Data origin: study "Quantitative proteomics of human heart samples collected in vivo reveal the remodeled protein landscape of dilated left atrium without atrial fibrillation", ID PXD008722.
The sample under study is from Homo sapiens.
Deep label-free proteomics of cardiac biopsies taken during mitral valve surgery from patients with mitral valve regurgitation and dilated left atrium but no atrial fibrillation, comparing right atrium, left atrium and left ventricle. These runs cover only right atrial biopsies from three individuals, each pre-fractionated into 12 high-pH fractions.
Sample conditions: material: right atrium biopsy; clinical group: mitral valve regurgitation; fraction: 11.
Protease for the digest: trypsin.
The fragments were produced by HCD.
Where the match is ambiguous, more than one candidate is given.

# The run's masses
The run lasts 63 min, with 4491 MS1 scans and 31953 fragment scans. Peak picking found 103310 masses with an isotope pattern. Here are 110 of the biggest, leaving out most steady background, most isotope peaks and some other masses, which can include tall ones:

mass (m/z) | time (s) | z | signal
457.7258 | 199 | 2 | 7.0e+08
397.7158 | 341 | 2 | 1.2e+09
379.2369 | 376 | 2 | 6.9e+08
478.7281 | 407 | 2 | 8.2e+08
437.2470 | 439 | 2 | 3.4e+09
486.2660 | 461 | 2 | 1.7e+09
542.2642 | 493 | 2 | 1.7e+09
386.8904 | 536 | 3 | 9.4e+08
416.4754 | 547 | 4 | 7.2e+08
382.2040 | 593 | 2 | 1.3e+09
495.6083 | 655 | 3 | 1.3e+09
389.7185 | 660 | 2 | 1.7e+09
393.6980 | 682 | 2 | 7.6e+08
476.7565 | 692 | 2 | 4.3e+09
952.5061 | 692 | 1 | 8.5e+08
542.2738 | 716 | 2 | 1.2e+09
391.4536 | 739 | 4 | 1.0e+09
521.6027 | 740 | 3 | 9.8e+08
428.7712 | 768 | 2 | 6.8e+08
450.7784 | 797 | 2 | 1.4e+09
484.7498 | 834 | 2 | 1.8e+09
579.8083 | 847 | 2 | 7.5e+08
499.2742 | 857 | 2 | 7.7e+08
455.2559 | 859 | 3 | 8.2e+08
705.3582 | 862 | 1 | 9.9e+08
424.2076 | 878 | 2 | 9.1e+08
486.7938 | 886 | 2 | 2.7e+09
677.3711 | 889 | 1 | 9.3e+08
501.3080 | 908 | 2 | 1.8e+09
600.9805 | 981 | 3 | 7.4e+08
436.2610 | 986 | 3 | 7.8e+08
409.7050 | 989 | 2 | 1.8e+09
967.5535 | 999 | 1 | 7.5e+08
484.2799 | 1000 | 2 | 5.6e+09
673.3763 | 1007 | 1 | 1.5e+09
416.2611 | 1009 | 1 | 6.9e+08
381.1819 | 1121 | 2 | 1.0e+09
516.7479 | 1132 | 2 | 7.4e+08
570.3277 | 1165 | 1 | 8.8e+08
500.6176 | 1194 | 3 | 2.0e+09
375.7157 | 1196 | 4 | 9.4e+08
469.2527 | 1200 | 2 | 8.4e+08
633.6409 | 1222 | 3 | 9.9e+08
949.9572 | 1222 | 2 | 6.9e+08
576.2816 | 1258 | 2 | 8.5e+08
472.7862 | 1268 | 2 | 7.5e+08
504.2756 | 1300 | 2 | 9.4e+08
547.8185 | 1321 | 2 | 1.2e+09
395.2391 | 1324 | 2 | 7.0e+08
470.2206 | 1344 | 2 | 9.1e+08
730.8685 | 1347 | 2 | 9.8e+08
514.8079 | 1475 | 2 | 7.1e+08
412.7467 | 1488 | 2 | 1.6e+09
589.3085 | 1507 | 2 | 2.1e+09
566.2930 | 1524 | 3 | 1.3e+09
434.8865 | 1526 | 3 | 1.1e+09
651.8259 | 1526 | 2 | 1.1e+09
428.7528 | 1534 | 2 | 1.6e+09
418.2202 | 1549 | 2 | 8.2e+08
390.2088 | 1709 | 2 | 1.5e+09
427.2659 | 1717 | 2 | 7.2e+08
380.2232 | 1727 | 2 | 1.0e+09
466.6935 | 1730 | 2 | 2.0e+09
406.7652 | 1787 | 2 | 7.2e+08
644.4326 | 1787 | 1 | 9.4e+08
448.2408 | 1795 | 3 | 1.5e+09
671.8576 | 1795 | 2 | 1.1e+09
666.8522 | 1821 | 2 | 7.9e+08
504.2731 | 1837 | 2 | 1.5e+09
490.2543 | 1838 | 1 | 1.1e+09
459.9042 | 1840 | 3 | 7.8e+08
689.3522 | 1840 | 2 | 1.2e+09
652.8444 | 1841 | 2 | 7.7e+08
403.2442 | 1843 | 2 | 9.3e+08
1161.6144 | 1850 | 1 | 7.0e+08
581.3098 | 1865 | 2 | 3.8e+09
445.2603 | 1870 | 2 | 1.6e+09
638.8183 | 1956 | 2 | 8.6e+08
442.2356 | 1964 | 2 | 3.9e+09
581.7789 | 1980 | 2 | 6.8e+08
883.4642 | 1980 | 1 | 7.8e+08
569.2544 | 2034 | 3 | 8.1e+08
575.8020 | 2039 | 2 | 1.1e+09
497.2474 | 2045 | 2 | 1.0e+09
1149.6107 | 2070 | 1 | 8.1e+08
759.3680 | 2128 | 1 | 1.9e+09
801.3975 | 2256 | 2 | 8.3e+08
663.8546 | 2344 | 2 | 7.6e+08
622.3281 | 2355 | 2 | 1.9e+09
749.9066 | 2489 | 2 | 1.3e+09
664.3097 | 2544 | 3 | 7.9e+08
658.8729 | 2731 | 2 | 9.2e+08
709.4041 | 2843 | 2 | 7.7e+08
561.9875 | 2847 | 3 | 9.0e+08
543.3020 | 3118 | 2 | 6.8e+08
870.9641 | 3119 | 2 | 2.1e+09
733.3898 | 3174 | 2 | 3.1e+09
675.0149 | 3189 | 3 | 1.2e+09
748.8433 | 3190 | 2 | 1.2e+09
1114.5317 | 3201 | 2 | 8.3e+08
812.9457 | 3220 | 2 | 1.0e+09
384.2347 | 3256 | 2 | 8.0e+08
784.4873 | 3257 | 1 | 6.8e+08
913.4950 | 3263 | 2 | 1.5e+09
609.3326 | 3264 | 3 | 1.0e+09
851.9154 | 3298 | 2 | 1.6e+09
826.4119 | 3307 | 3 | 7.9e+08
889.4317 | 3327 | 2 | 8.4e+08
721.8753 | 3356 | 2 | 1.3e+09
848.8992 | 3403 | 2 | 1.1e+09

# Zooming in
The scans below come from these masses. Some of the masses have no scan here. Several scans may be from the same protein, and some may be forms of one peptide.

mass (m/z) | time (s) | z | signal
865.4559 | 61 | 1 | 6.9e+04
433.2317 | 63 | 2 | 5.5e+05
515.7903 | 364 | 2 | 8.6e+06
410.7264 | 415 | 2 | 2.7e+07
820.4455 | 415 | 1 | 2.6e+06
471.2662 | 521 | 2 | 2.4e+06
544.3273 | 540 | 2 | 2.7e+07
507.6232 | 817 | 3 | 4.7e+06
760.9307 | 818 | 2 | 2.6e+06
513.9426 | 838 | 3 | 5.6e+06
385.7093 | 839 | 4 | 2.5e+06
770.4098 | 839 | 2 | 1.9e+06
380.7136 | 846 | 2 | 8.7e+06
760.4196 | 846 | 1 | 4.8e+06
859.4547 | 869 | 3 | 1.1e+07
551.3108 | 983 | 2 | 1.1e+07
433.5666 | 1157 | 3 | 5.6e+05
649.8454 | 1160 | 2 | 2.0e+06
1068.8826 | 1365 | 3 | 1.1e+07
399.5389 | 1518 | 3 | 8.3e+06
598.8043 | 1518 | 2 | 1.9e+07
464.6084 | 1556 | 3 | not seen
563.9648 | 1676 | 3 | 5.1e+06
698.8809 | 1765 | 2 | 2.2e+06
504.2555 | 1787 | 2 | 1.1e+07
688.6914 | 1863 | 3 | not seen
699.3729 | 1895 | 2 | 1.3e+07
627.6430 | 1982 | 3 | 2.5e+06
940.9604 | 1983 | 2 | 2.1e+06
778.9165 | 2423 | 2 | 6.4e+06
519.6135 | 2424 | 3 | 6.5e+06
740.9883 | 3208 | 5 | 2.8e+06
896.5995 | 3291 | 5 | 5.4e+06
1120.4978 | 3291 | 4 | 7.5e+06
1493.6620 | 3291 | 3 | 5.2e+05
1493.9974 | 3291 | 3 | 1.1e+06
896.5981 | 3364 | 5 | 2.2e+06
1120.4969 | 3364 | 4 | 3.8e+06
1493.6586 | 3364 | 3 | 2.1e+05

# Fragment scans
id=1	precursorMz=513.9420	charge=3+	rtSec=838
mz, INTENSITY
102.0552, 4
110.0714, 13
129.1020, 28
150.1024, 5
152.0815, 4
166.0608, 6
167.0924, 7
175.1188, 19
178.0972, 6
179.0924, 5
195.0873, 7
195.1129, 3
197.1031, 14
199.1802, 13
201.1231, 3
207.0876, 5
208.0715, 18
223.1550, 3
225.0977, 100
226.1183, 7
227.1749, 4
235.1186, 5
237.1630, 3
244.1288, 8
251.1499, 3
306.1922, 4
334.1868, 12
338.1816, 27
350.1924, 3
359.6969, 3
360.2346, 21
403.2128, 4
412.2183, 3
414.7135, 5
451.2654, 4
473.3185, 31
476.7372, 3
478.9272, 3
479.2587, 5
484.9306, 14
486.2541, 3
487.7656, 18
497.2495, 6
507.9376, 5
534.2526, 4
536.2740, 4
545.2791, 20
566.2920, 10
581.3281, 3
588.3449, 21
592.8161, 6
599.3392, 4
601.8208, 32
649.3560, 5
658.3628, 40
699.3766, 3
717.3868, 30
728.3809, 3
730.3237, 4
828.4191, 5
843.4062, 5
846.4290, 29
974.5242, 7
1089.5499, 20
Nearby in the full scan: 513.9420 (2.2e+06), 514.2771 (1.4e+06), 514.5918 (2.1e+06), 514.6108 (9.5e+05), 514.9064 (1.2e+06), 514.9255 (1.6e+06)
Best match: SHIIDKEEDIGKR (0.99)
From: Calcium-independent phospholipase A2-gamma (PNPLA8, Q9NP80)
Peak identities: y1+ 175.1188 | y3+ 360.2346 | y4+ 473.3185 | y4++ 237.1630 | y5+ 588.3449 | y6+ 717.3868 | y7+ 846.4290 | y8+ 974.5242 | y8++ 487.7656 | y9+ 1089.5499 | y9++ 545.2791 | y10++ 601.8208 | y11++ 658.3628 | y12+++ 484.9306 | b2+ 225.0977 | b3+ 338.1816 | b4+ 451.2654 | b5+ 566.2920 | b7++ 412.2183 | b8++ 476.7372 | b9++ 534.2526 | y6-H2O+ 699.3766 | y6-H2O++ 350.1924 | y7-H2O+ 828.4191 | y7-H2O++ 414.7135 | y9-H2O++ 536.2740 | y10-H2O++ 592.8161 | y11-H2O++ 649.3560 | b2-H2O+ 207.0876 | b7-H2O++ 403.2128 | a2+ 197.1031 | parent-H2O+++ 507.9376 | internal II-CO 199.1802 | internal HI-CO 223.1550 | internal II 227.1749 | internal DK 244.1288 | internal HI 251.1499 | internal HIID 479.2587 | internal IDKE 486.2541 | imm. E 102.0552 | imm. H 110.0714

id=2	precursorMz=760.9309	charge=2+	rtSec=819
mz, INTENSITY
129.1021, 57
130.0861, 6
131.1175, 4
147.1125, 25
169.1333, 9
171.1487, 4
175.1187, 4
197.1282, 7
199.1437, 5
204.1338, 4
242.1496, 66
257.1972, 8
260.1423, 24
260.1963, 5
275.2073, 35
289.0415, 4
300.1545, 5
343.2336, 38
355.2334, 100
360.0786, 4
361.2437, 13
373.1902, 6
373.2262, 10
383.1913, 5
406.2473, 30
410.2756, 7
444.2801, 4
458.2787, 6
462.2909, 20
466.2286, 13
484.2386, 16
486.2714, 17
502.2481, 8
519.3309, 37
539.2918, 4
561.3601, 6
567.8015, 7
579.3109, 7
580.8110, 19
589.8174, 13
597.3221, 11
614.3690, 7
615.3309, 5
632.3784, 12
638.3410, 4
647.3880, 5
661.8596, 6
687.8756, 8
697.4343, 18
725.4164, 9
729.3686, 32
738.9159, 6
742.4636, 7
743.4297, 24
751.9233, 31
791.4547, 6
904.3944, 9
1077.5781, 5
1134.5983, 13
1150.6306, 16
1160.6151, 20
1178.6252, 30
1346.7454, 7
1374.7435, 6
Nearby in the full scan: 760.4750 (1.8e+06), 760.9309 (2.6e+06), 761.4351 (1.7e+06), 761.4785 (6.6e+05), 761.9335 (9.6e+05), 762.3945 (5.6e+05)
Best match: VVLHRGEAGTGTPVK (0.90)
From: 5-oxoprolinase (OPLAH, O14841)
Peak identities: y1+ 147.1125 | y3+ 343.2336 | y4+ 444.2801 | y13++ 661.8596 | b2+ 199.1437 | b7+ 791.4547 | b11+ 1077.5781 | b11++ 539.2918 | b12+ 1178.6252 | b12++ 589.8174 | b13++ 638.3410 | b14+ 1374.7435 | b14++ 687.8756 | y1-H2O+ 129.1021 | y1-NH3+ 130.0861 | b12-H2O+ 1160.6151 | b12-H2O++ 580.8110 | a2+ 171.1487 | a12+ 1150.6306 | a14+ 1346.7454 | parent-H2O++ 751.9233

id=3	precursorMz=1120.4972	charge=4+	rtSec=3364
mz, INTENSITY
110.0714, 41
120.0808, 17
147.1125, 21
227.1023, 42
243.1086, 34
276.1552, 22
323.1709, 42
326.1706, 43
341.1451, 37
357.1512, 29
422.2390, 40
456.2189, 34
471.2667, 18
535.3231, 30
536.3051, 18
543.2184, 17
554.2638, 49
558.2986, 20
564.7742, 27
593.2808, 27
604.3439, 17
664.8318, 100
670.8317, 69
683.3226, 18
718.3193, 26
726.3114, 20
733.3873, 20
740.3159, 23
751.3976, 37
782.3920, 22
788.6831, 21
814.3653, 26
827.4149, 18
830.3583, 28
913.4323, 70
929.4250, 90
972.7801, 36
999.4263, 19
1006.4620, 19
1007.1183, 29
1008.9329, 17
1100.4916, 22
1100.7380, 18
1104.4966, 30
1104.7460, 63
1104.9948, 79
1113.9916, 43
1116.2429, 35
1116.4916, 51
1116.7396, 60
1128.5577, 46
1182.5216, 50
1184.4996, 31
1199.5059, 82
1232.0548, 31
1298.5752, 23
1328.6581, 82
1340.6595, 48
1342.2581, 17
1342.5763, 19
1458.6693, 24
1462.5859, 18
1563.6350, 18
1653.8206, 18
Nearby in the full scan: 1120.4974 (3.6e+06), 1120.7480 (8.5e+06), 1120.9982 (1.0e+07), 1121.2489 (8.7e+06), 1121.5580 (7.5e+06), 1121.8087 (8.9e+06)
Best match: NQNVHM[+15.9949]ESEVYDTPENIVHGSGSQLFDHVAEC[+57.0215]LGDFMEK (0.99)
From: Hexokinase-1 (HK1, P19367)
Peak identities: y1+ 147.1125 | y2+ 276.1552 | y4+ 554.2638 | y6+ 726.3114 | y8+ 999.4263 | y10+ 1199.5059 | y11+ 1298.5752 | y12++ 718.3193 | y20++ 1113.9916 | y21++ 1182.5216 | y21+++ 788.6831 | y22++ 1232.0548 | y26++ 1458.6693 | y26+++ 972.7801 | y27+++ 1006.4620 | b2+ 243.1086 | b3+ 357.1512 | b4+ 456.2189 | b5+ 593.2808 | b6+ 740.3159 | b9++ 543.2184 | b10+ 1184.4996 | b12+ 1462.5859 | b13+ 1563.6350 | b17++ 1008.9329 | y20-H2O++ 1104.9948 | parent-CH4SO++++ 1104.4966 | parent-NH3++++ 1116.2429 | internal PE 227.1023 | internal PEN 341.1451 | imm. H 110.0714 | imm. F 120.0808 | parent-CH4SO++++ 13C 1104.7460 | parent-NH3++++ 13C 1116.4916 | parent-NH3++++ 13C2 1116.7396

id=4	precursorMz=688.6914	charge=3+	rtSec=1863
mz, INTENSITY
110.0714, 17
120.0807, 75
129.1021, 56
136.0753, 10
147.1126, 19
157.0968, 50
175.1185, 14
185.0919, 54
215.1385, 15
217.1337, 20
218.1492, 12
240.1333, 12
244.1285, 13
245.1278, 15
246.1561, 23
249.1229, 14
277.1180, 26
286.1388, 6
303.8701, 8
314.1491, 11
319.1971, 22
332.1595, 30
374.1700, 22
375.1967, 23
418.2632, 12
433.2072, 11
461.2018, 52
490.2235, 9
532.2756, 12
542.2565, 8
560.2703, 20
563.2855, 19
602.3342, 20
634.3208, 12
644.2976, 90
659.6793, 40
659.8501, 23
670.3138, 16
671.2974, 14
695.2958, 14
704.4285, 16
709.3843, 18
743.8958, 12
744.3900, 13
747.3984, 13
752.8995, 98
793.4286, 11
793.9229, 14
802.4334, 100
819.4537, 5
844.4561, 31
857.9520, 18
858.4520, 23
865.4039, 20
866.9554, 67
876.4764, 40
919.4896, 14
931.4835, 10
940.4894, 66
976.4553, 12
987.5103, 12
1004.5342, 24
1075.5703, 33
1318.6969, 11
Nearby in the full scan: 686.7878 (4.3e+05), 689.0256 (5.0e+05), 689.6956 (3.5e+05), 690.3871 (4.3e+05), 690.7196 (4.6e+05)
Best match: SPFEVSVDKAQGDASKVTAK (0.99)
From: Filamin-B (FLNB, O75369)
Peak identities: y1+ 147.1126 | y2+ 218.1492 | y3+ 319.1971 | y4+ 418.2632 | y7+ 704.4285 | y8+ 819.4537 | y9+ 876.4764 | y10+ 1004.5342 | y11+ 1075.5703 | y12++ 602.3342 | y13+ 1318.6969 | y13++ 659.8501 | y14++ 709.3843 | y15++ 752.8995 | y16++ 802.4334 | y17++ 866.9554 | y18++ 940.4894 | y19+++ 659.6793 | b2+ 185.0919 | b3+ 332.1595 | b4+ 461.2018 | b5+ 560.2703 | y1-H2O+ 129.1021 | y10-NH3+ 987.5103 | y15-H2O++ 743.8958 | y15-NH3++ 744.3900 | y16-H2O++ 793.4286 | y16-NH3++ 793.9229 | y17-H2O++ 857.9520 | y18-H2O++ 931.4835 | b3-H2O+ 314.1491 | b5-H2O+ 542.2565 | a2+ 157.0968 | a4+ 433.2072 | a5+ 532.2756 | internal PF-CO 217.1337 | internal DK 244.1285 | internal PF 245.1278 | internal FE-CO 249.1229 | internal FE 277.1180 | internal PFE 374.1700 | imm. F 120.0807 | y17-H2O++ 13C 858.4520

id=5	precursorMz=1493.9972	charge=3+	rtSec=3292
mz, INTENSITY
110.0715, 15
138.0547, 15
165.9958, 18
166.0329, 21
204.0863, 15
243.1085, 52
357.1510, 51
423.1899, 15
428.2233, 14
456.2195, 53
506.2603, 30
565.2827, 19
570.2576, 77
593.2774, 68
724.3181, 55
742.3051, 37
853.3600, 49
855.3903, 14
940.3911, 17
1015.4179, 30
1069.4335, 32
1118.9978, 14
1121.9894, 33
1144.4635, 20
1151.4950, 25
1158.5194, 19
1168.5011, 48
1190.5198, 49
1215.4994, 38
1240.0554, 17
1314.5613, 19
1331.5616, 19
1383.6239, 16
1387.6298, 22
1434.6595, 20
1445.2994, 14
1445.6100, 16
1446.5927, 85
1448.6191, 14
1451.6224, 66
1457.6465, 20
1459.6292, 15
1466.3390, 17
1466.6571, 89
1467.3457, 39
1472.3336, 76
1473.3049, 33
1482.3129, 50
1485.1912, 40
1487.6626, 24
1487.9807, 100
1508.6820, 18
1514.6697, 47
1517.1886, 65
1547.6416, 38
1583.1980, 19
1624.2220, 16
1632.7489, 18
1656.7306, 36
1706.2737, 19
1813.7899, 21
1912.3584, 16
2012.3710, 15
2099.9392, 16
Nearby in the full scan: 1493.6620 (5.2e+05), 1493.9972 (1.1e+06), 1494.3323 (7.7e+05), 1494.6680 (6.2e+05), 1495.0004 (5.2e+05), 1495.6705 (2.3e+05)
Best match: NQNVHMESEVYDTPENIVHGSGSQLFDHVAEC[+57.0215]LGDFM[+15.9949]EK picked at isotope +1 (0.99)
From: Hexokinase-1 (HK1, P19367)
Peak identities: y3+ 423.1899 | y4+ 570.2576 | y6+ 742.3051 | y7+ 855.3903 | y8+ 1015.4179 | y9+ 1144.4635 | y10+ 1215.4994 | y11+ 1314.5613 | y12+ 1451.6224 | y20++ 1121.9894 | y21++ 1190.5198 | y22++ 1240.0554 | y26++ 1466.6571 | y27++ 1517.1886 | y32++ 1813.7899 | y35++ 2012.3710 | b2+ 243.1085 | b3+ 357.1510 | b4+ 456.2195 | b5+ 593.2774 | b6+ 724.3181 | b7+ 853.3600 | b8+ 940.3911 | b9+ 1069.4335 | b10+ 1168.5011 | b11+ 1331.5616 | b12+ 1446.5927 | b13+ 1547.6416 | b18+ 2099.9392 | b19++ 1118.9978 | b25++ 1383.6239 | b27++ 1514.6697 | b28++ 1583.1980 | y4-CH4SO+ 506.2603 | y10-CH4SO+ 1151.4950 | y12-CH4SO+ 1387.6298 | y21-CH4SO++ 1158.5194 | y26-CH4SO++ 1434.6595 | y26-H2O++ 1457.6465 | y27-CH4SO++ 1485.1912 | y27-NH3++ 1508.6820 | b29-NH3++ 1624.2220 | a4+ 428.2233 | a5+ 565.2827 | parent-H2O+++ 1487.6626 | parent-NH3+++ 1487.9807 | imm. H 110.0715

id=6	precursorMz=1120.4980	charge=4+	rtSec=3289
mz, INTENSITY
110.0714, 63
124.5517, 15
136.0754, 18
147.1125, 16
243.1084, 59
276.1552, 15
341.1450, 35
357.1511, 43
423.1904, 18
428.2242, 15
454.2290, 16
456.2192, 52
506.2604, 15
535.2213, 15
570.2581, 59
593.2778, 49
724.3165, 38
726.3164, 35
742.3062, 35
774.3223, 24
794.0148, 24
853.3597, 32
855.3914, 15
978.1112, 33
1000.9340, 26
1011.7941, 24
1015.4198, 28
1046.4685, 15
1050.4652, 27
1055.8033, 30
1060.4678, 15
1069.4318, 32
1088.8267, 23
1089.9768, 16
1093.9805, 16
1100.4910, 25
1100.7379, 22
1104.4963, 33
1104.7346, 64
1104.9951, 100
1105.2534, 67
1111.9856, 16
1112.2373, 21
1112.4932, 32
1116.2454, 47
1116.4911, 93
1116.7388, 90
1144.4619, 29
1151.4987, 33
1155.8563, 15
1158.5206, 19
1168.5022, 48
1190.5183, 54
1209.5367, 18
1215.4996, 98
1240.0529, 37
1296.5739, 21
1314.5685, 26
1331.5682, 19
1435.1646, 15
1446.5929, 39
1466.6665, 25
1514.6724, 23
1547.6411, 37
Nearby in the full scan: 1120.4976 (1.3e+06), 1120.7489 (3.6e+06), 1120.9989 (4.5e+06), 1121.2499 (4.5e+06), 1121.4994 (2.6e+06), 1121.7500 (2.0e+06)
Same precursor as scan 3. A modification may sit on another residue here, which would move the fragments between the two sites. Recurring here: that scan's b2+, b3+, b4+, b5+, y1+ and y2+.
Best match: NQNVHMESEVYDTPENIVHGSGSQLFDHVAEC[+57.0215]LGDFM[+15.9949]EK (0.99)
From: Hexokinase-1 (HK1, P19367)
Peak identities: y1+ 147.1125 | y2+ 276.1552 | y3+ 423.1904 | y4+ 570.2581 | y6+ 742.3062 | y7+ 855.3914 | y8+ 1015.4198 | y9+ 1144.4619 | y10+ 1215.4996 | y11+ 1314.5685 | y12++ 726.3164 | y21++ 1190.5183 | y21+++ 794.0148 | y22++ 1240.0529 | y26++ 1466.6665 | y26+++ 978.1112 | y27+++ 1011.7941 | y29+++ 1104.4963 | y32+++ 1209.5367 | b2+ 243.1084 | b3+ 357.1511 | b4+ 456.2192 | b5+ 593.2778 | b6+ 724.3165 | b7+ 853.3597 | b9+ 1069.4318 | b9++ 535.2213 | b10+ 1168.5022 | b11+ 1331.5682 | b12+ 1446.5929 | b13+ 1547.6411 | b13++ 774.3223 | b17++ 1000.9340 | b18++ 1050.4652 | b27++ 1514.6724 | b28+++ 1055.8033 | b29+++ 1088.8267 | y4-CH4SO+ 506.2604 | y10-CH4SO+ 1151.4987 | y21-CH4SO++ 1158.5206 | a4+ 428.2242 | parent-NH3++++ 1116.2454 | internal PEN 341.1450 | internal PENI 454.2290 | imm. H 110.0714 | imm. Y 136.0754 | parent-NH3++++ 13C 1116.4911 | parent-NH3++++ 13C2 1116.7388

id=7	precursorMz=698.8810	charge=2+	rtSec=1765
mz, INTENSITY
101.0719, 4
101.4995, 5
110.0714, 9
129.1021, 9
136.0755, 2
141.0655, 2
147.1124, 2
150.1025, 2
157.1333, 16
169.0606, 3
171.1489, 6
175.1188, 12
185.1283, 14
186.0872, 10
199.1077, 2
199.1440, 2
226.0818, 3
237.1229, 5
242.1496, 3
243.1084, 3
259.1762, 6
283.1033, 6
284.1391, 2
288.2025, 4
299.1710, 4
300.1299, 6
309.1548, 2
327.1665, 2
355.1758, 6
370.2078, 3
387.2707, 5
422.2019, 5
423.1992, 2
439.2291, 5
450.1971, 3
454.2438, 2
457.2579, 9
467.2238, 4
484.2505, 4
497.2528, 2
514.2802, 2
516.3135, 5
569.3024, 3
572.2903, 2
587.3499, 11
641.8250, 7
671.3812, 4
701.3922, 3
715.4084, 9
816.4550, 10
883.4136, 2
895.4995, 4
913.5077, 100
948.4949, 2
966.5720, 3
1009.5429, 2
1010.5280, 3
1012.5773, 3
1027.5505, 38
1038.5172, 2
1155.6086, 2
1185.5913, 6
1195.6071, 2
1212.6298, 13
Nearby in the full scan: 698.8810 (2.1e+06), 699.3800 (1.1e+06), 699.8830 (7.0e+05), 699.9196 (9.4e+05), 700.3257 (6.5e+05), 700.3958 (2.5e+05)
Best match: ALGQNPTQAEVLR (0.99)
From: Myosin light chain 3 (MYL3, P08590)
Peak identities: y1+ 175.1188 | y2+ 288.2025 | y3+ 387.2707 | y4+ 516.3135 | y5+ 587.3499 | y6+ 715.4084 | y7+ 816.4550 | y8+ 913.5077 | y8++ 457.2579 | y9+ 1027.5505 | y9++ 514.2802 | y10+ 1155.6086 | y11+ 1212.6298 | b2+ 185.1283 | b3+ 242.1496 | b4+ 370.2078 | b5+ 484.2505 | y8-H2O+ 895.4995 | y9-H2O+ 1009.5429 | y9-NH3+ 1010.5280 | y10-H2O++ 569.3024 | y11-NH3+ 1195.6071 | b5-NH3+ 467.2238 | a2+ 157.1333 | internal GQ 186.0872 | internal PT 199.1077 | internal QN 243.1084 | internal LGQ 299.1710 | internal GQN 300.1299 | internal PTQ-H2O 309.1548 | internal PTQ 327.1665 | imm. Q 101.0719

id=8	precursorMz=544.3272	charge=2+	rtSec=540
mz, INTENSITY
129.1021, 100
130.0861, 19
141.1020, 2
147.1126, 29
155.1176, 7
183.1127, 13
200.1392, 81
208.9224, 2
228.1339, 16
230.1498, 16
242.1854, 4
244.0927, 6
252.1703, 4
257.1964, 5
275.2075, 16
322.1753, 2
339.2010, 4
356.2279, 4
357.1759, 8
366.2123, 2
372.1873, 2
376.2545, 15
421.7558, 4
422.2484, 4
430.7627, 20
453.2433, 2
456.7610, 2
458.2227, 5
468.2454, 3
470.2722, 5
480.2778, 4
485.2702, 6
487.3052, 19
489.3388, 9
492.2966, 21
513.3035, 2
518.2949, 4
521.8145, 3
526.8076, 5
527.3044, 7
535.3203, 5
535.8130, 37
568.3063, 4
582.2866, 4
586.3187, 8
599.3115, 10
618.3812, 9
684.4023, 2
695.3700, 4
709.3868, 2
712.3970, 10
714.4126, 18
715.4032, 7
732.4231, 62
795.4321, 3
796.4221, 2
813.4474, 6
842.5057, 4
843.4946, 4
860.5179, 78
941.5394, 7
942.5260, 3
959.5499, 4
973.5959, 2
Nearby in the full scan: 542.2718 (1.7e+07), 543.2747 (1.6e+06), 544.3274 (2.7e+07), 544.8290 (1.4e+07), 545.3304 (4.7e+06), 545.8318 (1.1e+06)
Best match: NLKNEITKK (0.99)
From: Coatomer subunit alpha (COPA, P53621)
Peak identities: y1+ 147.1126 | y2+ 275.2075 | y3+ 376.2545 | y4+ 489.3388 | y5+ 618.3812 | y6+ 732.4231 | y7+ 860.5179 | y7++ 430.7627 | y8+ 973.5959 | y8++ 487.3052 | b2+ 228.1339 | b3+ 356.2279 | b4+ 470.2722 | b5+ 599.3115 | b6+ 712.3970 | b7+ 813.4474 | b8+ 941.5394 | y1-H2O+ 129.1021 | y1-NH3+ 130.0861 | y2-H2O+ 257.1964 | y6-H2O+ 714.4126 | y6-NH3+ 715.4032 | y7-H2O+ 842.5057 | y7-NH3+ 843.4946 | y7-H2O++ 421.7558 | y7-NH3++ 422.2484 | b3-NH3+ 339.2010 | b4-NH3+ 453.2433 | b5-NH3+ 582.2866 | b6-NH3+ 695.3700 | b7-H2O+ 795.4321 | b7-NH3+ 796.4221 | a2+ 200.1392 | a6+ 684.4023 | parent-H2O++ 535.3203 | parent-NH3++ 535.8130 | internal TK 230.1498 | internal LK 242.1854 | internal NE 244.0927 | internal NEI 357.1759 | internal KNE 372.1873 | internal NEIT 458.2227 | internal LKNE 485.2702

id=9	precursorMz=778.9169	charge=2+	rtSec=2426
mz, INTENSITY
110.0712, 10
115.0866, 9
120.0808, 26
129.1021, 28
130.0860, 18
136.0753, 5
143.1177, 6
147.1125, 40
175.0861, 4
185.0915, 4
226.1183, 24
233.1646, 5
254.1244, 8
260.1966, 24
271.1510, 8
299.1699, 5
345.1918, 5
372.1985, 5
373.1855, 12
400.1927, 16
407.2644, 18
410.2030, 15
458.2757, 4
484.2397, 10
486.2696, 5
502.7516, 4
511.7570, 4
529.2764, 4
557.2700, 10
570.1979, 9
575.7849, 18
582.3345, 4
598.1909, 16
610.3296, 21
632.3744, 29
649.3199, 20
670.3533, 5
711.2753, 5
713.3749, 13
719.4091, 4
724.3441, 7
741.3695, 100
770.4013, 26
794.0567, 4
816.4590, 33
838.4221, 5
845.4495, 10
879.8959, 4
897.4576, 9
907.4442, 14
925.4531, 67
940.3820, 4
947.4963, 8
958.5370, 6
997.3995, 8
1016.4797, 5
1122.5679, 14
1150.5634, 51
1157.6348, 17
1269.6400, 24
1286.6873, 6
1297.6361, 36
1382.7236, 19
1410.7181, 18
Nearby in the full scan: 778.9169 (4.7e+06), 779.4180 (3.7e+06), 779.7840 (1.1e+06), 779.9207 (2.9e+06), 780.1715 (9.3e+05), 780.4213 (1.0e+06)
Best match: NREPLMPSPQFIK (0.99)
From: Mitochondrial import receptor subunit TOM70 (TOMM70, O94826)
Peak identities: y1+ 147.1125 | y2+ 260.1966 | y3+ 407.2644 | y5+ 632.3744 | y6+ 719.4091 | y7+ 816.4590 | y8+ 947.4963 | y10+ 1157.6348 | y11+ 1286.6873 | b2+ 271.1510 | b3+ 400.1927 | b5+ 610.3296 | b6+ 741.3695 | b7+ 838.4221 | b8+ 925.4531 | b9++ 511.7570 | b10+ 1150.5634 | b10++ 575.7849 | b11+ 1297.6361 | b11++ 649.3199 | b12+ 1410.7181 | y1-H2O+ 129.1021 | y1-NH3+ 130.0860 | y12-NH3++ 713.3749 | b2-NH3+ 254.1244 | b6-NH3+ 724.3441 | b8-H2O+ 907.4442 | b9-H2O++ 502.7516 | a3+ 372.1985 | a5+ 582.3345 | a8+ 897.4576 | a10+ 1122.5679 | a11+ 1269.6400 | a12+ 1382.7236 | parent-NH3++ 770.4013 | internal PS 185.0915 | internal PQ 226.1183 | internal PQF 373.1855 | internal PSPQ 410.2030 | internal PQFI 486.2696 | internal PSPQF 557.2700 | internal PSPQFI 670.3533 | imm. F 120.0808

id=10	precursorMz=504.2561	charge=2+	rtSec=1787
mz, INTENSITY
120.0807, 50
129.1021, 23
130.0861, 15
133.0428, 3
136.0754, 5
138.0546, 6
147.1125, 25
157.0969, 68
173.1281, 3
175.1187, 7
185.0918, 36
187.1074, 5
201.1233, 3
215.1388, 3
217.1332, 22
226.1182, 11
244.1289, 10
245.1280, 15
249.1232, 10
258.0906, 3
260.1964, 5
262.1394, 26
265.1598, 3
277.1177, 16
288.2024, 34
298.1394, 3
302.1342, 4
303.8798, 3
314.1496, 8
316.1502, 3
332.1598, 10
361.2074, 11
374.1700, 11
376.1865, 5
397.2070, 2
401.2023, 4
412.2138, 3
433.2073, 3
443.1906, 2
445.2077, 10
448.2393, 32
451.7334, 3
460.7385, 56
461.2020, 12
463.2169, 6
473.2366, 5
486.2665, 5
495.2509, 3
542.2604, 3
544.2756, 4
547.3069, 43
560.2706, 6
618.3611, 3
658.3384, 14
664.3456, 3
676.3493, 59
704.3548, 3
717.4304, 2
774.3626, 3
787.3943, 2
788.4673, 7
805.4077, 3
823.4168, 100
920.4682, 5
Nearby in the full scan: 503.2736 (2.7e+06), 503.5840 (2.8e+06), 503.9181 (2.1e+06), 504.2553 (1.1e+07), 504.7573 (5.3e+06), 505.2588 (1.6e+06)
Compared with scan 4, this peptide measures about 1056.55 Da lighter. Recurring here: that scan's b2+, b3+, b4+, b5+ and y1+. Shifted by that mass, divided by the ion's charge: scan 4's y13+ to 262.1394 (y2+ here), y18++ to 412.2138 (y7++ here).
Best match: SPFEVSVDK (0.99)
From: Filamin-B (FLNB, O75369)
Peak identities: y1+ 147.1125 | y2+ 262.1394 | y3+ 361.2074 | y4+ 448.2393 | y5+ 547.3069 | y6+ 676.3493 | y7+ 823.4168 | y7++ 412.2138 | y8+ 920.4682 | y8++ 460.7385 | b2+ 185.0918 | b3+ 332.1598 | b4+ 461.2020 | b5+ 560.2706 | y1-H2O+ 129.1021 | y1-NH3+ 130.0861 | y2-H2O+ 244.1289 | y6-H2O+ 658.3384 | y7-H2O+ 805.4077 | y8-H2O++ 451.7334 | b3-H2O+ 314.1496 | b4-H2O+ 443.1906 | b5-H2O+ 542.2604 | a2+ 157.0969 | a4+ 433.2073 | parent-H2O++ 495.2509 | internal VS 187.1074 | internal PF-CO 217.1332 | internal PF 245.1280 | internal FE-CO 249.1232 | internal FE 277.1177 | internal EVS-H2O 298.1394 | internal SVD 302.1342 | internal EVS 316.1502 | internal PFE 374.1700 | internal FEV 376.1865 | internal VSVD 401.2023 | internal FEVS 463.2169 | internal PFEV 473.2366 | imm. F 120.0807

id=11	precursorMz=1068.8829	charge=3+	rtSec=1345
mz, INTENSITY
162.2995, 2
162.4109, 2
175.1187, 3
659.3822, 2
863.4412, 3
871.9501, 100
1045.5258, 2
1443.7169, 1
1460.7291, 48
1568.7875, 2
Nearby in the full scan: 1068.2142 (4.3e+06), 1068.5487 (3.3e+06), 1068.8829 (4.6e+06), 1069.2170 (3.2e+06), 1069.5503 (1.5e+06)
Best match: no peptide assigned

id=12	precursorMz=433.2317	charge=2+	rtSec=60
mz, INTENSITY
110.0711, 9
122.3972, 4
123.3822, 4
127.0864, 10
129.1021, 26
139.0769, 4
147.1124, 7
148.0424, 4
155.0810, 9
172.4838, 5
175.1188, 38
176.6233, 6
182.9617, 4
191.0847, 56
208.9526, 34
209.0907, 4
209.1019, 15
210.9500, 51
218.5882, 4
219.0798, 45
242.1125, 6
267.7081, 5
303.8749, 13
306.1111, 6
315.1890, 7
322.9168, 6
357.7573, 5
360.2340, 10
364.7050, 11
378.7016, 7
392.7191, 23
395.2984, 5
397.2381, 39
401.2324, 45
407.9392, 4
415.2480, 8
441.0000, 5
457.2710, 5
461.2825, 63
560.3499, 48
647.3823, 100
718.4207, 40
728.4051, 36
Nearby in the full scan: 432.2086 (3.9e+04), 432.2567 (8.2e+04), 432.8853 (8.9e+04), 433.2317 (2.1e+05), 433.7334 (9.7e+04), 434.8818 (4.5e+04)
Best match: M[+15.9949]ASVTGKR (0.99)
From: Glycerol-3-phosphate dehydrogenase, mitochondrial (GPD2, P43304)
Peak identities: y1+ 175.1188 | y3+ 360.2340 | y4+ 461.2825 | y5+ 560.3499 | y6+ 647.3823 | y7+ 718.4207 | b2+ 219.0798 | b3+ 306.1111 | y6-H2O++ 315.1890 | b2-CH4SO+ 155.0810 | b3-CH4SO+ 242.1125 | a2+ 191.0847 | parent-CH4SO++ 401.2324

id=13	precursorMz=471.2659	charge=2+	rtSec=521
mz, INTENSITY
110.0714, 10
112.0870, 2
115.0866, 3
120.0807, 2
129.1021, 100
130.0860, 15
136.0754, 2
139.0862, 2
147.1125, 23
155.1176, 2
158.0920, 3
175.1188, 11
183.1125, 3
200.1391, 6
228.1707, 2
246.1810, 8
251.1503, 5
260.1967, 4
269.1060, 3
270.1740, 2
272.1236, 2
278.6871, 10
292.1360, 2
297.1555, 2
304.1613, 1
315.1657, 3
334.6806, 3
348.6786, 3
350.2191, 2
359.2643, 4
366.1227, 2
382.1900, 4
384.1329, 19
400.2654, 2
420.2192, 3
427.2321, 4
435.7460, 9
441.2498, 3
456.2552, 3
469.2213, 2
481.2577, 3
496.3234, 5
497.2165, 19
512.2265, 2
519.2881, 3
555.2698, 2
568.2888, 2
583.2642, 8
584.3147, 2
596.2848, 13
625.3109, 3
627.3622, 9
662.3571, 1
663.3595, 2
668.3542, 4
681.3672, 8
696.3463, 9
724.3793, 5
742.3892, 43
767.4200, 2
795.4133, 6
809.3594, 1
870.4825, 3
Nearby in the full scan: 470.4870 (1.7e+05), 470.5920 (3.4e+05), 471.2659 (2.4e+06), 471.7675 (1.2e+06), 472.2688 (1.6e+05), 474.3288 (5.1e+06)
Best match: AKDMHLVK (0.99)
From: Rab3 GTPase-activating protein non-catalytic subunit (RAB3GAP2, Q9H2M9)
Peak identities: y1+ 147.1125 | y2+ 246.1810 | y3+ 359.2643 | y4+ 496.3234 | y5+ 627.3622 | y6+ 742.3892 | y7+ 870.4825 | y7++ 435.7460 | b2+ 200.1391 | b3+ 315.1657 | b5+ 583.2642 | b5++ 292.1360 | b6+ 696.3463 | b6++ 348.6786 | b7+ 795.4133 | y1-H2O+ 129.1021 | y1-NH3+ 130.0860 | y2-H2O+ 228.1707 | y6-H2O+ 724.3793 | y7-NH3++ 427.2321 | b2-NH3+ 183.1125 | b3-H2O+ 297.1555 | a5+ 555.2698 | a6+ 668.3542 | a7+ 767.4200 | internal HL 251.1503 | internal MH 269.1060 | internal HLV 350.2191 | internal MHL 382.1900 | internal DMH 384.1329 | internal MHLV 481.2577 | internal DMHL 497.2165 | internal KDMH 512.2265 | imm. H 110.0714

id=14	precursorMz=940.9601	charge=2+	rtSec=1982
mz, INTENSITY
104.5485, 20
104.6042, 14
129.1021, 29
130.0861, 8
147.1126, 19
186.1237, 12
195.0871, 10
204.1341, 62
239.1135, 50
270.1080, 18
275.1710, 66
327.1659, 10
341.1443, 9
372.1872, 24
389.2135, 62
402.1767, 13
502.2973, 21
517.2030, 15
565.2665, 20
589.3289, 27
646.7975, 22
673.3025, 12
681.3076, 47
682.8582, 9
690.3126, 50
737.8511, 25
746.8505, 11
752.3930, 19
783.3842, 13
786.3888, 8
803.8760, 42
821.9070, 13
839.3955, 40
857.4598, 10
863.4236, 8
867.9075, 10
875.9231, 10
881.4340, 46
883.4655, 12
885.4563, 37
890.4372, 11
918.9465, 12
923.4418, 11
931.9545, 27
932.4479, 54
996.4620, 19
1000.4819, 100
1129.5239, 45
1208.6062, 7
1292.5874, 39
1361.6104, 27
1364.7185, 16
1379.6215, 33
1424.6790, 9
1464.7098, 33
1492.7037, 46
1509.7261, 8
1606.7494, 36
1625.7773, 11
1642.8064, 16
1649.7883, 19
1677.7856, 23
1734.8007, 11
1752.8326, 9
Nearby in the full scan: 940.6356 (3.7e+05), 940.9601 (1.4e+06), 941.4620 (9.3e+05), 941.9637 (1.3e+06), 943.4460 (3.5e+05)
Best match: THYDRLVDEYSLNAGK (0.99)
From: Hexokinase-1 (HK1, P19367)
Peak identities: y1+ 147.1126 | y2+ 204.1341 | y3+ 275.1710 | y4+ 389.2135 | y5+ 502.2973 | y6+ 589.3289 | y7+ 752.3930 | y8+ 881.4340 | y9+ 996.4620 | y11+ 1208.6062 | y12+ 1364.7185 | y12++ 682.8582 | y14+ 1642.8064 | y14++ 821.9070 | y15++ 890.4372 | b2+ 239.1135 | b3+ 402.1767 | b4+ 517.2030 | b5+ 673.3025 | b6+ 786.3888 | b7+ 885.4563 | b8+ 1000.4819 | b9+ 1129.5239 | b9++ 565.2665 | b10+ 1292.5874 | b10++ 646.7975 | b11+ 1379.6215 | b11++ 690.3126 | b12+ 1492.7037 | b12++ 746.8505 | b13+ 1606.7494 | b13++ 803.8760 | b14+ 1677.7856 | b14++ 839.3955 | b15+ 1734.8007 | b15++ 867.9075 | y1-H2O+ 129.1021 | y1-NH3+ 130.0861 | y2-H2O+ 186.1237 | y4-NH3+ 372.1872 | y8-H2O+ 863.4236 | y14-NH3+ 1625.7773 | b11-H2O+ 1361.6104 | b11-H2O++ 681.3076 | b12-H2O++ 737.8511 | a7+ 857.4598 | a12+ 1464.7098 | a14+ 1649.7883 | parent-H2O++ 931.9545 | parent-NH3++ 932.4479

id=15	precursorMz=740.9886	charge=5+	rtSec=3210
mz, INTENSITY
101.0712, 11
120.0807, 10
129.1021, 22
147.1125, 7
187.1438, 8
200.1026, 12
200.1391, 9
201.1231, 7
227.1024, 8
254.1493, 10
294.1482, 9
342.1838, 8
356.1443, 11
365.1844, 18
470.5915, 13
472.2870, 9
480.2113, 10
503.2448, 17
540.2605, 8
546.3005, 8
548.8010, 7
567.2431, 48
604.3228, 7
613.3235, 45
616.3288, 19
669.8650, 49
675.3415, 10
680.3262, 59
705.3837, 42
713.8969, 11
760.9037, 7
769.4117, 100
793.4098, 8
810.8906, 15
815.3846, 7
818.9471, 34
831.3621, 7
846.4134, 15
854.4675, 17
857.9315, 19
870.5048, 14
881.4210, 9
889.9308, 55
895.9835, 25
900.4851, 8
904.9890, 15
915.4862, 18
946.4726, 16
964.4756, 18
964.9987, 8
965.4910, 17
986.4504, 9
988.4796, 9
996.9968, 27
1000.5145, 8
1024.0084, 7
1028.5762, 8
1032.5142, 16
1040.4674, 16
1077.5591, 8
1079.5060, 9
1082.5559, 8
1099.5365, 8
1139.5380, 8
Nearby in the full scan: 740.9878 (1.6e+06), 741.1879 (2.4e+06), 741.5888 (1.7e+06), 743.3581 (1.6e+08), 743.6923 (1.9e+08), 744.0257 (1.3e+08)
Best match: no confident match

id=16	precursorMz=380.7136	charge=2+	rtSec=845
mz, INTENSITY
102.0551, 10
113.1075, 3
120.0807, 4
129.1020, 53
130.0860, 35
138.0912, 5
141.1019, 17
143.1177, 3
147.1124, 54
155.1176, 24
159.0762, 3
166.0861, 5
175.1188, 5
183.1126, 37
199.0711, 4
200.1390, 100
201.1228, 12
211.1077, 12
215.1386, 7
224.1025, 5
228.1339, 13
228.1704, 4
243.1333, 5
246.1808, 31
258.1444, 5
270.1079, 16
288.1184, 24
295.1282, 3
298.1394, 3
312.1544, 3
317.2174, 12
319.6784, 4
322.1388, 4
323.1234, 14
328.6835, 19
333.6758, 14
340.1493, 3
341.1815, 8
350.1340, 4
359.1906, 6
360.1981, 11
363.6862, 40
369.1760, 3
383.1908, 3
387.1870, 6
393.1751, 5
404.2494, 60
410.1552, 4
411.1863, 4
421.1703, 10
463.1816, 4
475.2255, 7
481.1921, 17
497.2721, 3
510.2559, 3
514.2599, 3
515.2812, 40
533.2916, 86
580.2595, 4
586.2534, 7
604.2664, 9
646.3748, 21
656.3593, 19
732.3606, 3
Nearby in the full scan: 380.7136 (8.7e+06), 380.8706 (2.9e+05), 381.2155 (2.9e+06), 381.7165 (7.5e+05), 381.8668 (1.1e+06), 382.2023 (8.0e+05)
Best match: NLESAVK (0.99)
From: Nck-associated protein 1 (NCKAP1, Q9Y2A7)
Peak identities: y1+ 147.1124 | y2+ 246.1808 | y3+ 317.2174 | y4+ 404.2494 | y5+ 533.2916 | y6+ 646.3748 | b2+ 228.1339 | y1-H2O+ 129.1020 | y1-NH3+ 130.0860 | y2-H2O+ 228.1704 | y5-H2O+ 515.2812 | y5-H2O++ 258.1444 | b2-NH3+ 211.1077 | b3-NH3+ 340.1493 | a2+ 200.1390 | internal SA 159.0762 | internal LE-CO 215.1386 | internal LE 243.1333 | internal ESA-H2O 270.1079 | internal ESA 288.1184 | internal ESAV 387.1870 | imm. E 102.0551

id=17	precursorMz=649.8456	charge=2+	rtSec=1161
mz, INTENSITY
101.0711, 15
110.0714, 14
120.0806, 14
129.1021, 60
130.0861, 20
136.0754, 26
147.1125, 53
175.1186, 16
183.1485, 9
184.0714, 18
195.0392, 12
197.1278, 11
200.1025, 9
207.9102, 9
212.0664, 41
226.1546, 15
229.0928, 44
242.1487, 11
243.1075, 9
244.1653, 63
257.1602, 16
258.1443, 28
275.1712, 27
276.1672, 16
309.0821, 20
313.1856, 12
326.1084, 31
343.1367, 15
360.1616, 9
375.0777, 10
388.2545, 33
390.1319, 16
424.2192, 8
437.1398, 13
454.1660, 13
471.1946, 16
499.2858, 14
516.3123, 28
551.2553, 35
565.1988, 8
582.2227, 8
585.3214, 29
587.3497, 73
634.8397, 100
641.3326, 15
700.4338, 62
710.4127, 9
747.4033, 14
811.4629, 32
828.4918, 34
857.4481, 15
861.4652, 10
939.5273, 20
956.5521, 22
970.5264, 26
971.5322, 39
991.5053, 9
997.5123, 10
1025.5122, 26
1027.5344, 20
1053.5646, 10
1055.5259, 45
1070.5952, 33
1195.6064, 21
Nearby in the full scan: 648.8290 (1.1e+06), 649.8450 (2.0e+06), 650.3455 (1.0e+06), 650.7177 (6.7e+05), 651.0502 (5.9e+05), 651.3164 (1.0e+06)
Best match: NNNQQLAQLQK (0.99)
From: Nck-associated protein 1 (NCKAP1, Q9Y2A7)
Peak identities: y1+ 147.1125 | y2+ 275.1712 | y3+ 388.2545 | y4+ 516.3123 | y5+ 587.3497 | y6+ 700.4338 | y7+ 828.4918 | y8+ 956.5521 | y9+ 1070.5952 | b2+ 229.0928 | b3+ 343.1367 | b4+ 471.1946 | y1-H2O+ 129.1021 | y1-NH3+ 130.0861 | y2-H2O+ 257.1602 | y2-NH3+ 258.1443 | y4-NH3+ 499.2858 | y7-NH3+ 811.4629 | y8-NH3+ 939.5273 | y9-NH3+ 1053.5646 | b2-NH3+ 212.0664 | b3-NH3+ 326.1084 | b4-NH3+ 454.1660 | b5-NH3+ 582.2227 | parent-NH3++ 641.3326 | internal AQ 200.1025 | internal QL 242.1487 | internal NQ 243.1075 | internal QLA 313.1856 | imm. Q 101.0711

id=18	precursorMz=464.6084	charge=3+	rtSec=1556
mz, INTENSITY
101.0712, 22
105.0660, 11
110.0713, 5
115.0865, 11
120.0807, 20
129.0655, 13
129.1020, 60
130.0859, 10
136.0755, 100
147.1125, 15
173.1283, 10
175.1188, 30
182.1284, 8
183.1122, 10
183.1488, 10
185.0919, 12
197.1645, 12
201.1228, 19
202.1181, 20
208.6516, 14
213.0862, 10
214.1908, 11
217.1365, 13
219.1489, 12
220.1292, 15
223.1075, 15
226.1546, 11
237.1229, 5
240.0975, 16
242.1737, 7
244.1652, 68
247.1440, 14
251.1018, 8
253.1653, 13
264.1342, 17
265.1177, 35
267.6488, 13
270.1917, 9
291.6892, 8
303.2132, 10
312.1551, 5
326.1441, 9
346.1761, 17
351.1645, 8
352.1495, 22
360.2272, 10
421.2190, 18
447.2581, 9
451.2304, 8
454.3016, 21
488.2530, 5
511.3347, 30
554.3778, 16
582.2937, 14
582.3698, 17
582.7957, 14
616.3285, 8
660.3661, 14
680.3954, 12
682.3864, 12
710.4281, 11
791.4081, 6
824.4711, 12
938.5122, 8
Best match: IRLQAQNNPLPK (0.99)
From: Mitochondrial glutathione transporter SLC25A40 (SLC25A40, Q8TBP6)
Peak identities: y1+ 147.1125 | y2+ 244.1652 | y4+ 454.3016 | y6+ 682.3864 | b2+ 270.1917 | b4+ 511.3347 | b5+ 582.3698 | b5++ 291.6892 | b6+ 710.4281 | b7+ 824.4711 | b8+ 938.5122 | y1-H2O+ 129.1020 | y1-NH3+ 130.0859 | y2-H2O+ 226.1546 | b2-NH3+ 253.1653 | a5+ 554.3778 | internal NNP 326.1441 | imm. Q 101.0712

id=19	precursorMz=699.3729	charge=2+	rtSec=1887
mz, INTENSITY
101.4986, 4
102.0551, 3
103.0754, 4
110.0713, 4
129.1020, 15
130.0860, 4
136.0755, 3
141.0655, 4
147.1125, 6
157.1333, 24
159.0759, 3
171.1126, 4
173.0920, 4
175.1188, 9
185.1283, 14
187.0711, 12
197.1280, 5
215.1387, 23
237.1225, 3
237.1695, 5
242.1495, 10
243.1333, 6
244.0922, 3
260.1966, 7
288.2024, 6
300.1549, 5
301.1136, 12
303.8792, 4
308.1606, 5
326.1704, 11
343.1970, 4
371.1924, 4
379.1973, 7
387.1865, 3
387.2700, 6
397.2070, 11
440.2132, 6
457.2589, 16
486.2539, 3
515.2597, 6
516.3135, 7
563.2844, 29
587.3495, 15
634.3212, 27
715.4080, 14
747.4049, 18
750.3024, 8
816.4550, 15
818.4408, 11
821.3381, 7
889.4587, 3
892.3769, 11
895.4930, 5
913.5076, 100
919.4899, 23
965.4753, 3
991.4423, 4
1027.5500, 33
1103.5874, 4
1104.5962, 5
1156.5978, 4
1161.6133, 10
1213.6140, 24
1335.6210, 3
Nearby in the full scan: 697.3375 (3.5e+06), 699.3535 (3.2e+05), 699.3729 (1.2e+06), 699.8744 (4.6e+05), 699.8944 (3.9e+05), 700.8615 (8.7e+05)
Relative to scan 7, this peptide measures about 0.98 Da heavier. Recurring here: that scan's y3+, y4+, y5+, y6+, y7+, y8+, y8++ and y9+. Moved by the same mass: that scan's b4+ to 371.1924, y10+ to 1156.5978, y11+ to 1213.6140.
Best match: ALGQ[+0.9840]NPTQAEVLR (0.99)
From: Myosin light chain 3 (MYL3, P08590)
Peak identities: y1+ 175.1188 | y2+ 288.2024 | y3+ 387.2700 | y4+ 516.3135 | y5+ 587.3495 | y6+ 715.4080 | y7+ 816.4550 | y8+ 913.5076 | y8++ 457.2589 | y9+ 1027.5500 | y10+ 1156.5978 | y11+ 1213.6140 | b2+ 185.1283 | b3+ 242.1495 | b4+ 371.1924 | y8-H2O+ 895.4930 | a2+ 157.1333 | a4+ 343.1970 | internal GQ[+0.9840]-CO 159.0759 | internal LG 171.1126 | internal GQ[+0.9840] 187.0711 | internal Q[+0.9840]N 244.0922 | internal LGQ[+0.9840] 300.1549 | internal GQ[+0.9840]N 301.1136 | imm. E 102.0551

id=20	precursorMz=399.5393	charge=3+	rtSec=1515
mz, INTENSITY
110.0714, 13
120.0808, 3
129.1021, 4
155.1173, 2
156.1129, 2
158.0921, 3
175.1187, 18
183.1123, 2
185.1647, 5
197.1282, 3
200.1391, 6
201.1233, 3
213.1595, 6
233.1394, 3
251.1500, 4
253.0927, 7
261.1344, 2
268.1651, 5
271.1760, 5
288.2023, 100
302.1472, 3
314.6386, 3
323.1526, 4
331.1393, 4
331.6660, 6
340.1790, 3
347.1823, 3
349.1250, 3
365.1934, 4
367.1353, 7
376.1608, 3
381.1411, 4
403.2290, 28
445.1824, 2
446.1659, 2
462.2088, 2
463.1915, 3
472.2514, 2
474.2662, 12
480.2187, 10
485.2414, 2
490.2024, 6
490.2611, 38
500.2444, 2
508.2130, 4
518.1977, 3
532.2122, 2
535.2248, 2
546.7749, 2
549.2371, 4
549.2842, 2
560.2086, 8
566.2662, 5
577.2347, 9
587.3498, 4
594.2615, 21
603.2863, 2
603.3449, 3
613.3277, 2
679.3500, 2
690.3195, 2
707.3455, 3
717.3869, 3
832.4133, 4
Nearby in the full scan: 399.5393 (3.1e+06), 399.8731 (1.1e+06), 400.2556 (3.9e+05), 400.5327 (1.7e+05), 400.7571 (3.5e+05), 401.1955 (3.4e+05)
Best match: NLHDNLSDLR (0.99)
From: 5-oxoprolinase (OPLAH, O14841)
Peak identities: y1+ 175.1187 | y2+ 288.2023 | y3+ 403.2290 | y4+ 490.2611 | y5+ 603.3449 | y6+ 717.3869 | y7+ 832.4133 | y8++ 485.2414 | b3+ 365.1934 | b4+ 480.2187 | b5+ 594.2615 | b6+ 707.3455 | y1-NH3+ 158.0921 | y2-NH3+ 271.1760 | y4-H2O+ 472.2514 | b3-H2O+ 347.1823 | b4-H2O+ 462.2088 | b4-NH3+ 463.1915 | b5-NH3+ 577.2347 | b6-NH3+ 690.3195 | a2+ 200.1391 | a5+ 566.2662 | a6+ 679.3500 | internal LS-H2O 183.1123 | internal LS 201.1233 | internal LH 251.1500 | internal HD 253.0927 | internal HDN 367.1353 | imm. H 110.0714

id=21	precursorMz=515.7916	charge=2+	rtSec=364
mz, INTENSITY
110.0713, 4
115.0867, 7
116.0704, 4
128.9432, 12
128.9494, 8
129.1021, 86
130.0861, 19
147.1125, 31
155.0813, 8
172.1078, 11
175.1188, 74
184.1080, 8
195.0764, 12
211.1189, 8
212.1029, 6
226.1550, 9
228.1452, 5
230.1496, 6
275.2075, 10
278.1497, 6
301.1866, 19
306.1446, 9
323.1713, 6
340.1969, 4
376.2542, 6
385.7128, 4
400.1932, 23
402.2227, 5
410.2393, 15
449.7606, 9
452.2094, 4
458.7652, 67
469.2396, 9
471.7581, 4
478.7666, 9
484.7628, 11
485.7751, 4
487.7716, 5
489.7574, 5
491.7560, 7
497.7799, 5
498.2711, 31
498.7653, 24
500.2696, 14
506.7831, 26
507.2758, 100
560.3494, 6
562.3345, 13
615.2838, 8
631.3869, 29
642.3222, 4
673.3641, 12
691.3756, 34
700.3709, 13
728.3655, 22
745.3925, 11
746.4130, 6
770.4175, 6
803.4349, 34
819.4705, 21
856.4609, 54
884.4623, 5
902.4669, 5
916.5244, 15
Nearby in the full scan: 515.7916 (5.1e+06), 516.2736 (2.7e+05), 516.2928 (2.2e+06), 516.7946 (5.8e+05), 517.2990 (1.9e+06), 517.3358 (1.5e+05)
Best match: GR[+14.0157]GDASGLKR (0.90)
From: Mitochondrial import receptor subunit TOM70 (TOMM70, O94826)
Peak identities: y1+ 175.1188 | y5+ 560.3494 | y6+ 631.3869 | y7+ 746.4130 | y8+ 803.4349 | y8++ 402.2227 | b2+ 228.1452 | b4+ 400.1932 | b7+ 615.2838 | b8+ 728.3655 | b9+ 856.4609 | y9-NH3++ 478.7666 | b2-NH3+ 211.1189 | a8+ 700.3709 | parent-H2O++ 506.7831 | parent-NH3++ 507.2758
Likely co-fragmented peptide: NPKEWTKK [z=2] - y1+ 147.1125 | b2+ 212.1029 | y2+ 275.2075 | b3+ 340.1969 | y3+ 376.2542 | b4+ 469.2396 | y4+ 562.3345 | y5+ 691.3756 | y6+ 819.4705 | b7+ 884.4623 | y7+ 916.5244

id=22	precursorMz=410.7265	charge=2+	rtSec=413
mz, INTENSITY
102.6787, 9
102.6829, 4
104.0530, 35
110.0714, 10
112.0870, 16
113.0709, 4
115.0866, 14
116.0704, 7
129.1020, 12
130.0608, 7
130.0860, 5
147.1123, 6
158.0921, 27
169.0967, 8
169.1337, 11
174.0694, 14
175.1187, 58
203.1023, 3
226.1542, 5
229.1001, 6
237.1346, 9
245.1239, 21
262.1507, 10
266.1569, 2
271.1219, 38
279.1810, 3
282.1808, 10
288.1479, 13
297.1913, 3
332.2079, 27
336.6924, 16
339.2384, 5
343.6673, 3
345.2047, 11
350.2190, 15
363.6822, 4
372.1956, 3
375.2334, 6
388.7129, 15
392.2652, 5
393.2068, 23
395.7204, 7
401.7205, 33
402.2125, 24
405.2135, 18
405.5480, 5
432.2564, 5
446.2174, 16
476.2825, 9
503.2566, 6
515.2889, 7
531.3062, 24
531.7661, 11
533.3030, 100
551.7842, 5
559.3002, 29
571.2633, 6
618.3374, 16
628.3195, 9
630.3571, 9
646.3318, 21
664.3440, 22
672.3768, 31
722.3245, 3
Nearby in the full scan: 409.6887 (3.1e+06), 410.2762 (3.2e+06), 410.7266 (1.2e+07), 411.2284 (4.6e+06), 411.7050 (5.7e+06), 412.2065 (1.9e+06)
Best match: MRGTISR (0.99)
From: Small ribosomal subunit protein uS2B (RPSA2, A0A8I5KQE6) (or a close relative)
Peak identities: y1+ 175.1187 | y2+ 262.1507 | y3+ 375.2334 | y4+ 476.2825 | y5+ 533.3030 | y6++ 345.2047 | b2+ 288.1479 | b4+ 446.2174 | b5+ 559.3002 | b6+ 646.3318 | y1-NH3+ 158.0921 | y2-NH3+ 245.1239 | y5-H2O+ 515.2889 | y6-NH3+ 672.3768 | y6-NH3++ 336.6924 | b2-NH3+ 271.1219 | b6-H2O+ 628.3195 | a5+ 531.3062 | a6+ 618.3374 | parent-H2O++ 401.7205 | parent-NH3++ 402.2125 | imm. M 104.0530 | imm. R-NH3 112.0870

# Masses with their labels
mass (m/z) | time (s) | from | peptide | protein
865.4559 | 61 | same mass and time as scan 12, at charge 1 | M[+15.9949]ASVTGKR | GPD2
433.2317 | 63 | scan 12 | M[+15.9949]ASVTGKR | GPD2
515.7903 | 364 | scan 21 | GR[+14.0157]GDASGLKR | TOMM70
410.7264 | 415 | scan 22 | MRGTISR | RPSA2 (or a close relative)
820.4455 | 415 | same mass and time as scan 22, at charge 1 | MRGTISR | RPSA2 (or a close relative)
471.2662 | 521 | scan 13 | AKDMHLVK | RAB3GAP2
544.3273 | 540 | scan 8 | NLKNEITKK | COPA
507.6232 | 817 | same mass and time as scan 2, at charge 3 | VVLHRGEAGTGTPVK | OPLAH
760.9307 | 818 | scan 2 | VVLHRGEAGTGTPVK | OPLAH
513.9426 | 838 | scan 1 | SHIIDKEEDIGKR | PNPLA8
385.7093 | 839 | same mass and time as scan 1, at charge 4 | SHIIDKEEDIGKR | PNPLA8
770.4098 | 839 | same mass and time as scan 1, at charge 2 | SHIIDKEEDIGKR | PNPLA8
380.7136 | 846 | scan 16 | NLESAVK | NCKAP1
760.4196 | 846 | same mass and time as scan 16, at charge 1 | NLESAVK | NCKAP1
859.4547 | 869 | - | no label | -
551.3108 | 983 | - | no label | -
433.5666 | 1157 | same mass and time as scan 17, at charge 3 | NNNQQLAQLQK | NCKAP1
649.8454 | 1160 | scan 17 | NNNQQLAQLQK | NCKAP1
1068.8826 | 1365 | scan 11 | no label | -
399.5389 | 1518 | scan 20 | NLHDNLSDLR | OPLAH
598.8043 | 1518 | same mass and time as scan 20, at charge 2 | NLHDNLSDLR | OPLAH
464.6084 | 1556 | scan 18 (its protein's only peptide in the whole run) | IRLQAQNNPLPK | SLC25A40 (rests on one peptide)
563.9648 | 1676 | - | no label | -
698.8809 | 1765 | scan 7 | ALGQNPTQAEVLR | MYL3
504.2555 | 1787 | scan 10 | SPFEVSVDK | FLNB
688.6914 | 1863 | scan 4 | SPFEVSVDKAQGDASKVTAK | FLNB
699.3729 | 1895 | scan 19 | ALGQ[+0.9840]NPTQAEVLR | MYL3
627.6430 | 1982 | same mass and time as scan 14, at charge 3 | THYDRLVDEYSLNAGK | HK1
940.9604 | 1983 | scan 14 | THYDRLVDEYSLNAGK | HK1
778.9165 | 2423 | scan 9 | NREPLMPSPQFIK | TOMM70
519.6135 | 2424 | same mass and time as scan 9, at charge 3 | NREPLMPSPQFIK | TOMM70
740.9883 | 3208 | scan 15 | no label | -
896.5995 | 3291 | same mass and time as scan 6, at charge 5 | NQNVHMESEVYDTPENIVHGSGSQLFDHVAEC[+57.0215]LGDFM[+15.9949]EK | HK1
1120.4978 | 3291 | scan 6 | NQNVHMESEVYDTPENIVHGSGSQLFDHVAEC[+57.0215]LGDFM[+15.9949]EK | HK1
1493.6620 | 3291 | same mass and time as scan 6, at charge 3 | NQNVHMESEVYDTPENIVHGSGSQLFDHVAEC[+57.0215]LGDFM[+15.9949]EK | HK1
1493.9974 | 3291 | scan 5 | NQNVHMESEVYDTPENIVHGSGSQLFDHVAEC[+57.0215]LGDFM[+15.9949]EK picked at isotope +1 | HK1
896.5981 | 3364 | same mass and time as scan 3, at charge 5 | NQNVHM[+15.9949]ESEVYDTPENIVHGSGSQLFDHVAEC[+57.0215]LGDFMEK | HK1
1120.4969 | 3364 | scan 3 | NQNVHM[+15.9949]ESEVYDTPENIVHGSGSQLFDHVAEC[+57.0215]LGDFMEK | HK1
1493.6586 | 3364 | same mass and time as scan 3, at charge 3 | NQNVHM[+15.9949]ESEVYDTPENIVHGSGSQLFDHVAEC[+57.0215]LGDFMEK | HK1

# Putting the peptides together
- Scans 2 and 20: 2 peptides of 5-oxoprolinase (OPLAH, O14841). These scans cover residues 140-154 and 915-924 of its 1288 residues.
- Scans 3, 5, 6 and 14: 2 peptides of Hexokinase-1 (HK1, P19367). These scans cover residues 102-140 and 723-738 of its 917 residues.
- Scans 4 and 10: 2 peptides of Filamin-B (FLNB, O75369). These scans cover residues 341-360 of its 2602 residues.
- Scans 9 and 21: 2 peptides of Mitochondrial import receptor subunit TOM70 (TOMM70, O94826). These scans cover residues 70-79 and 246-258 of its 608 residues.
- Scans 16 and 17: 2 peptides of Nck-associated protein 1 (NCKAP1, Q9Y2A7). These scans cover residues 52-58 and 71-81 of its 1128 residues.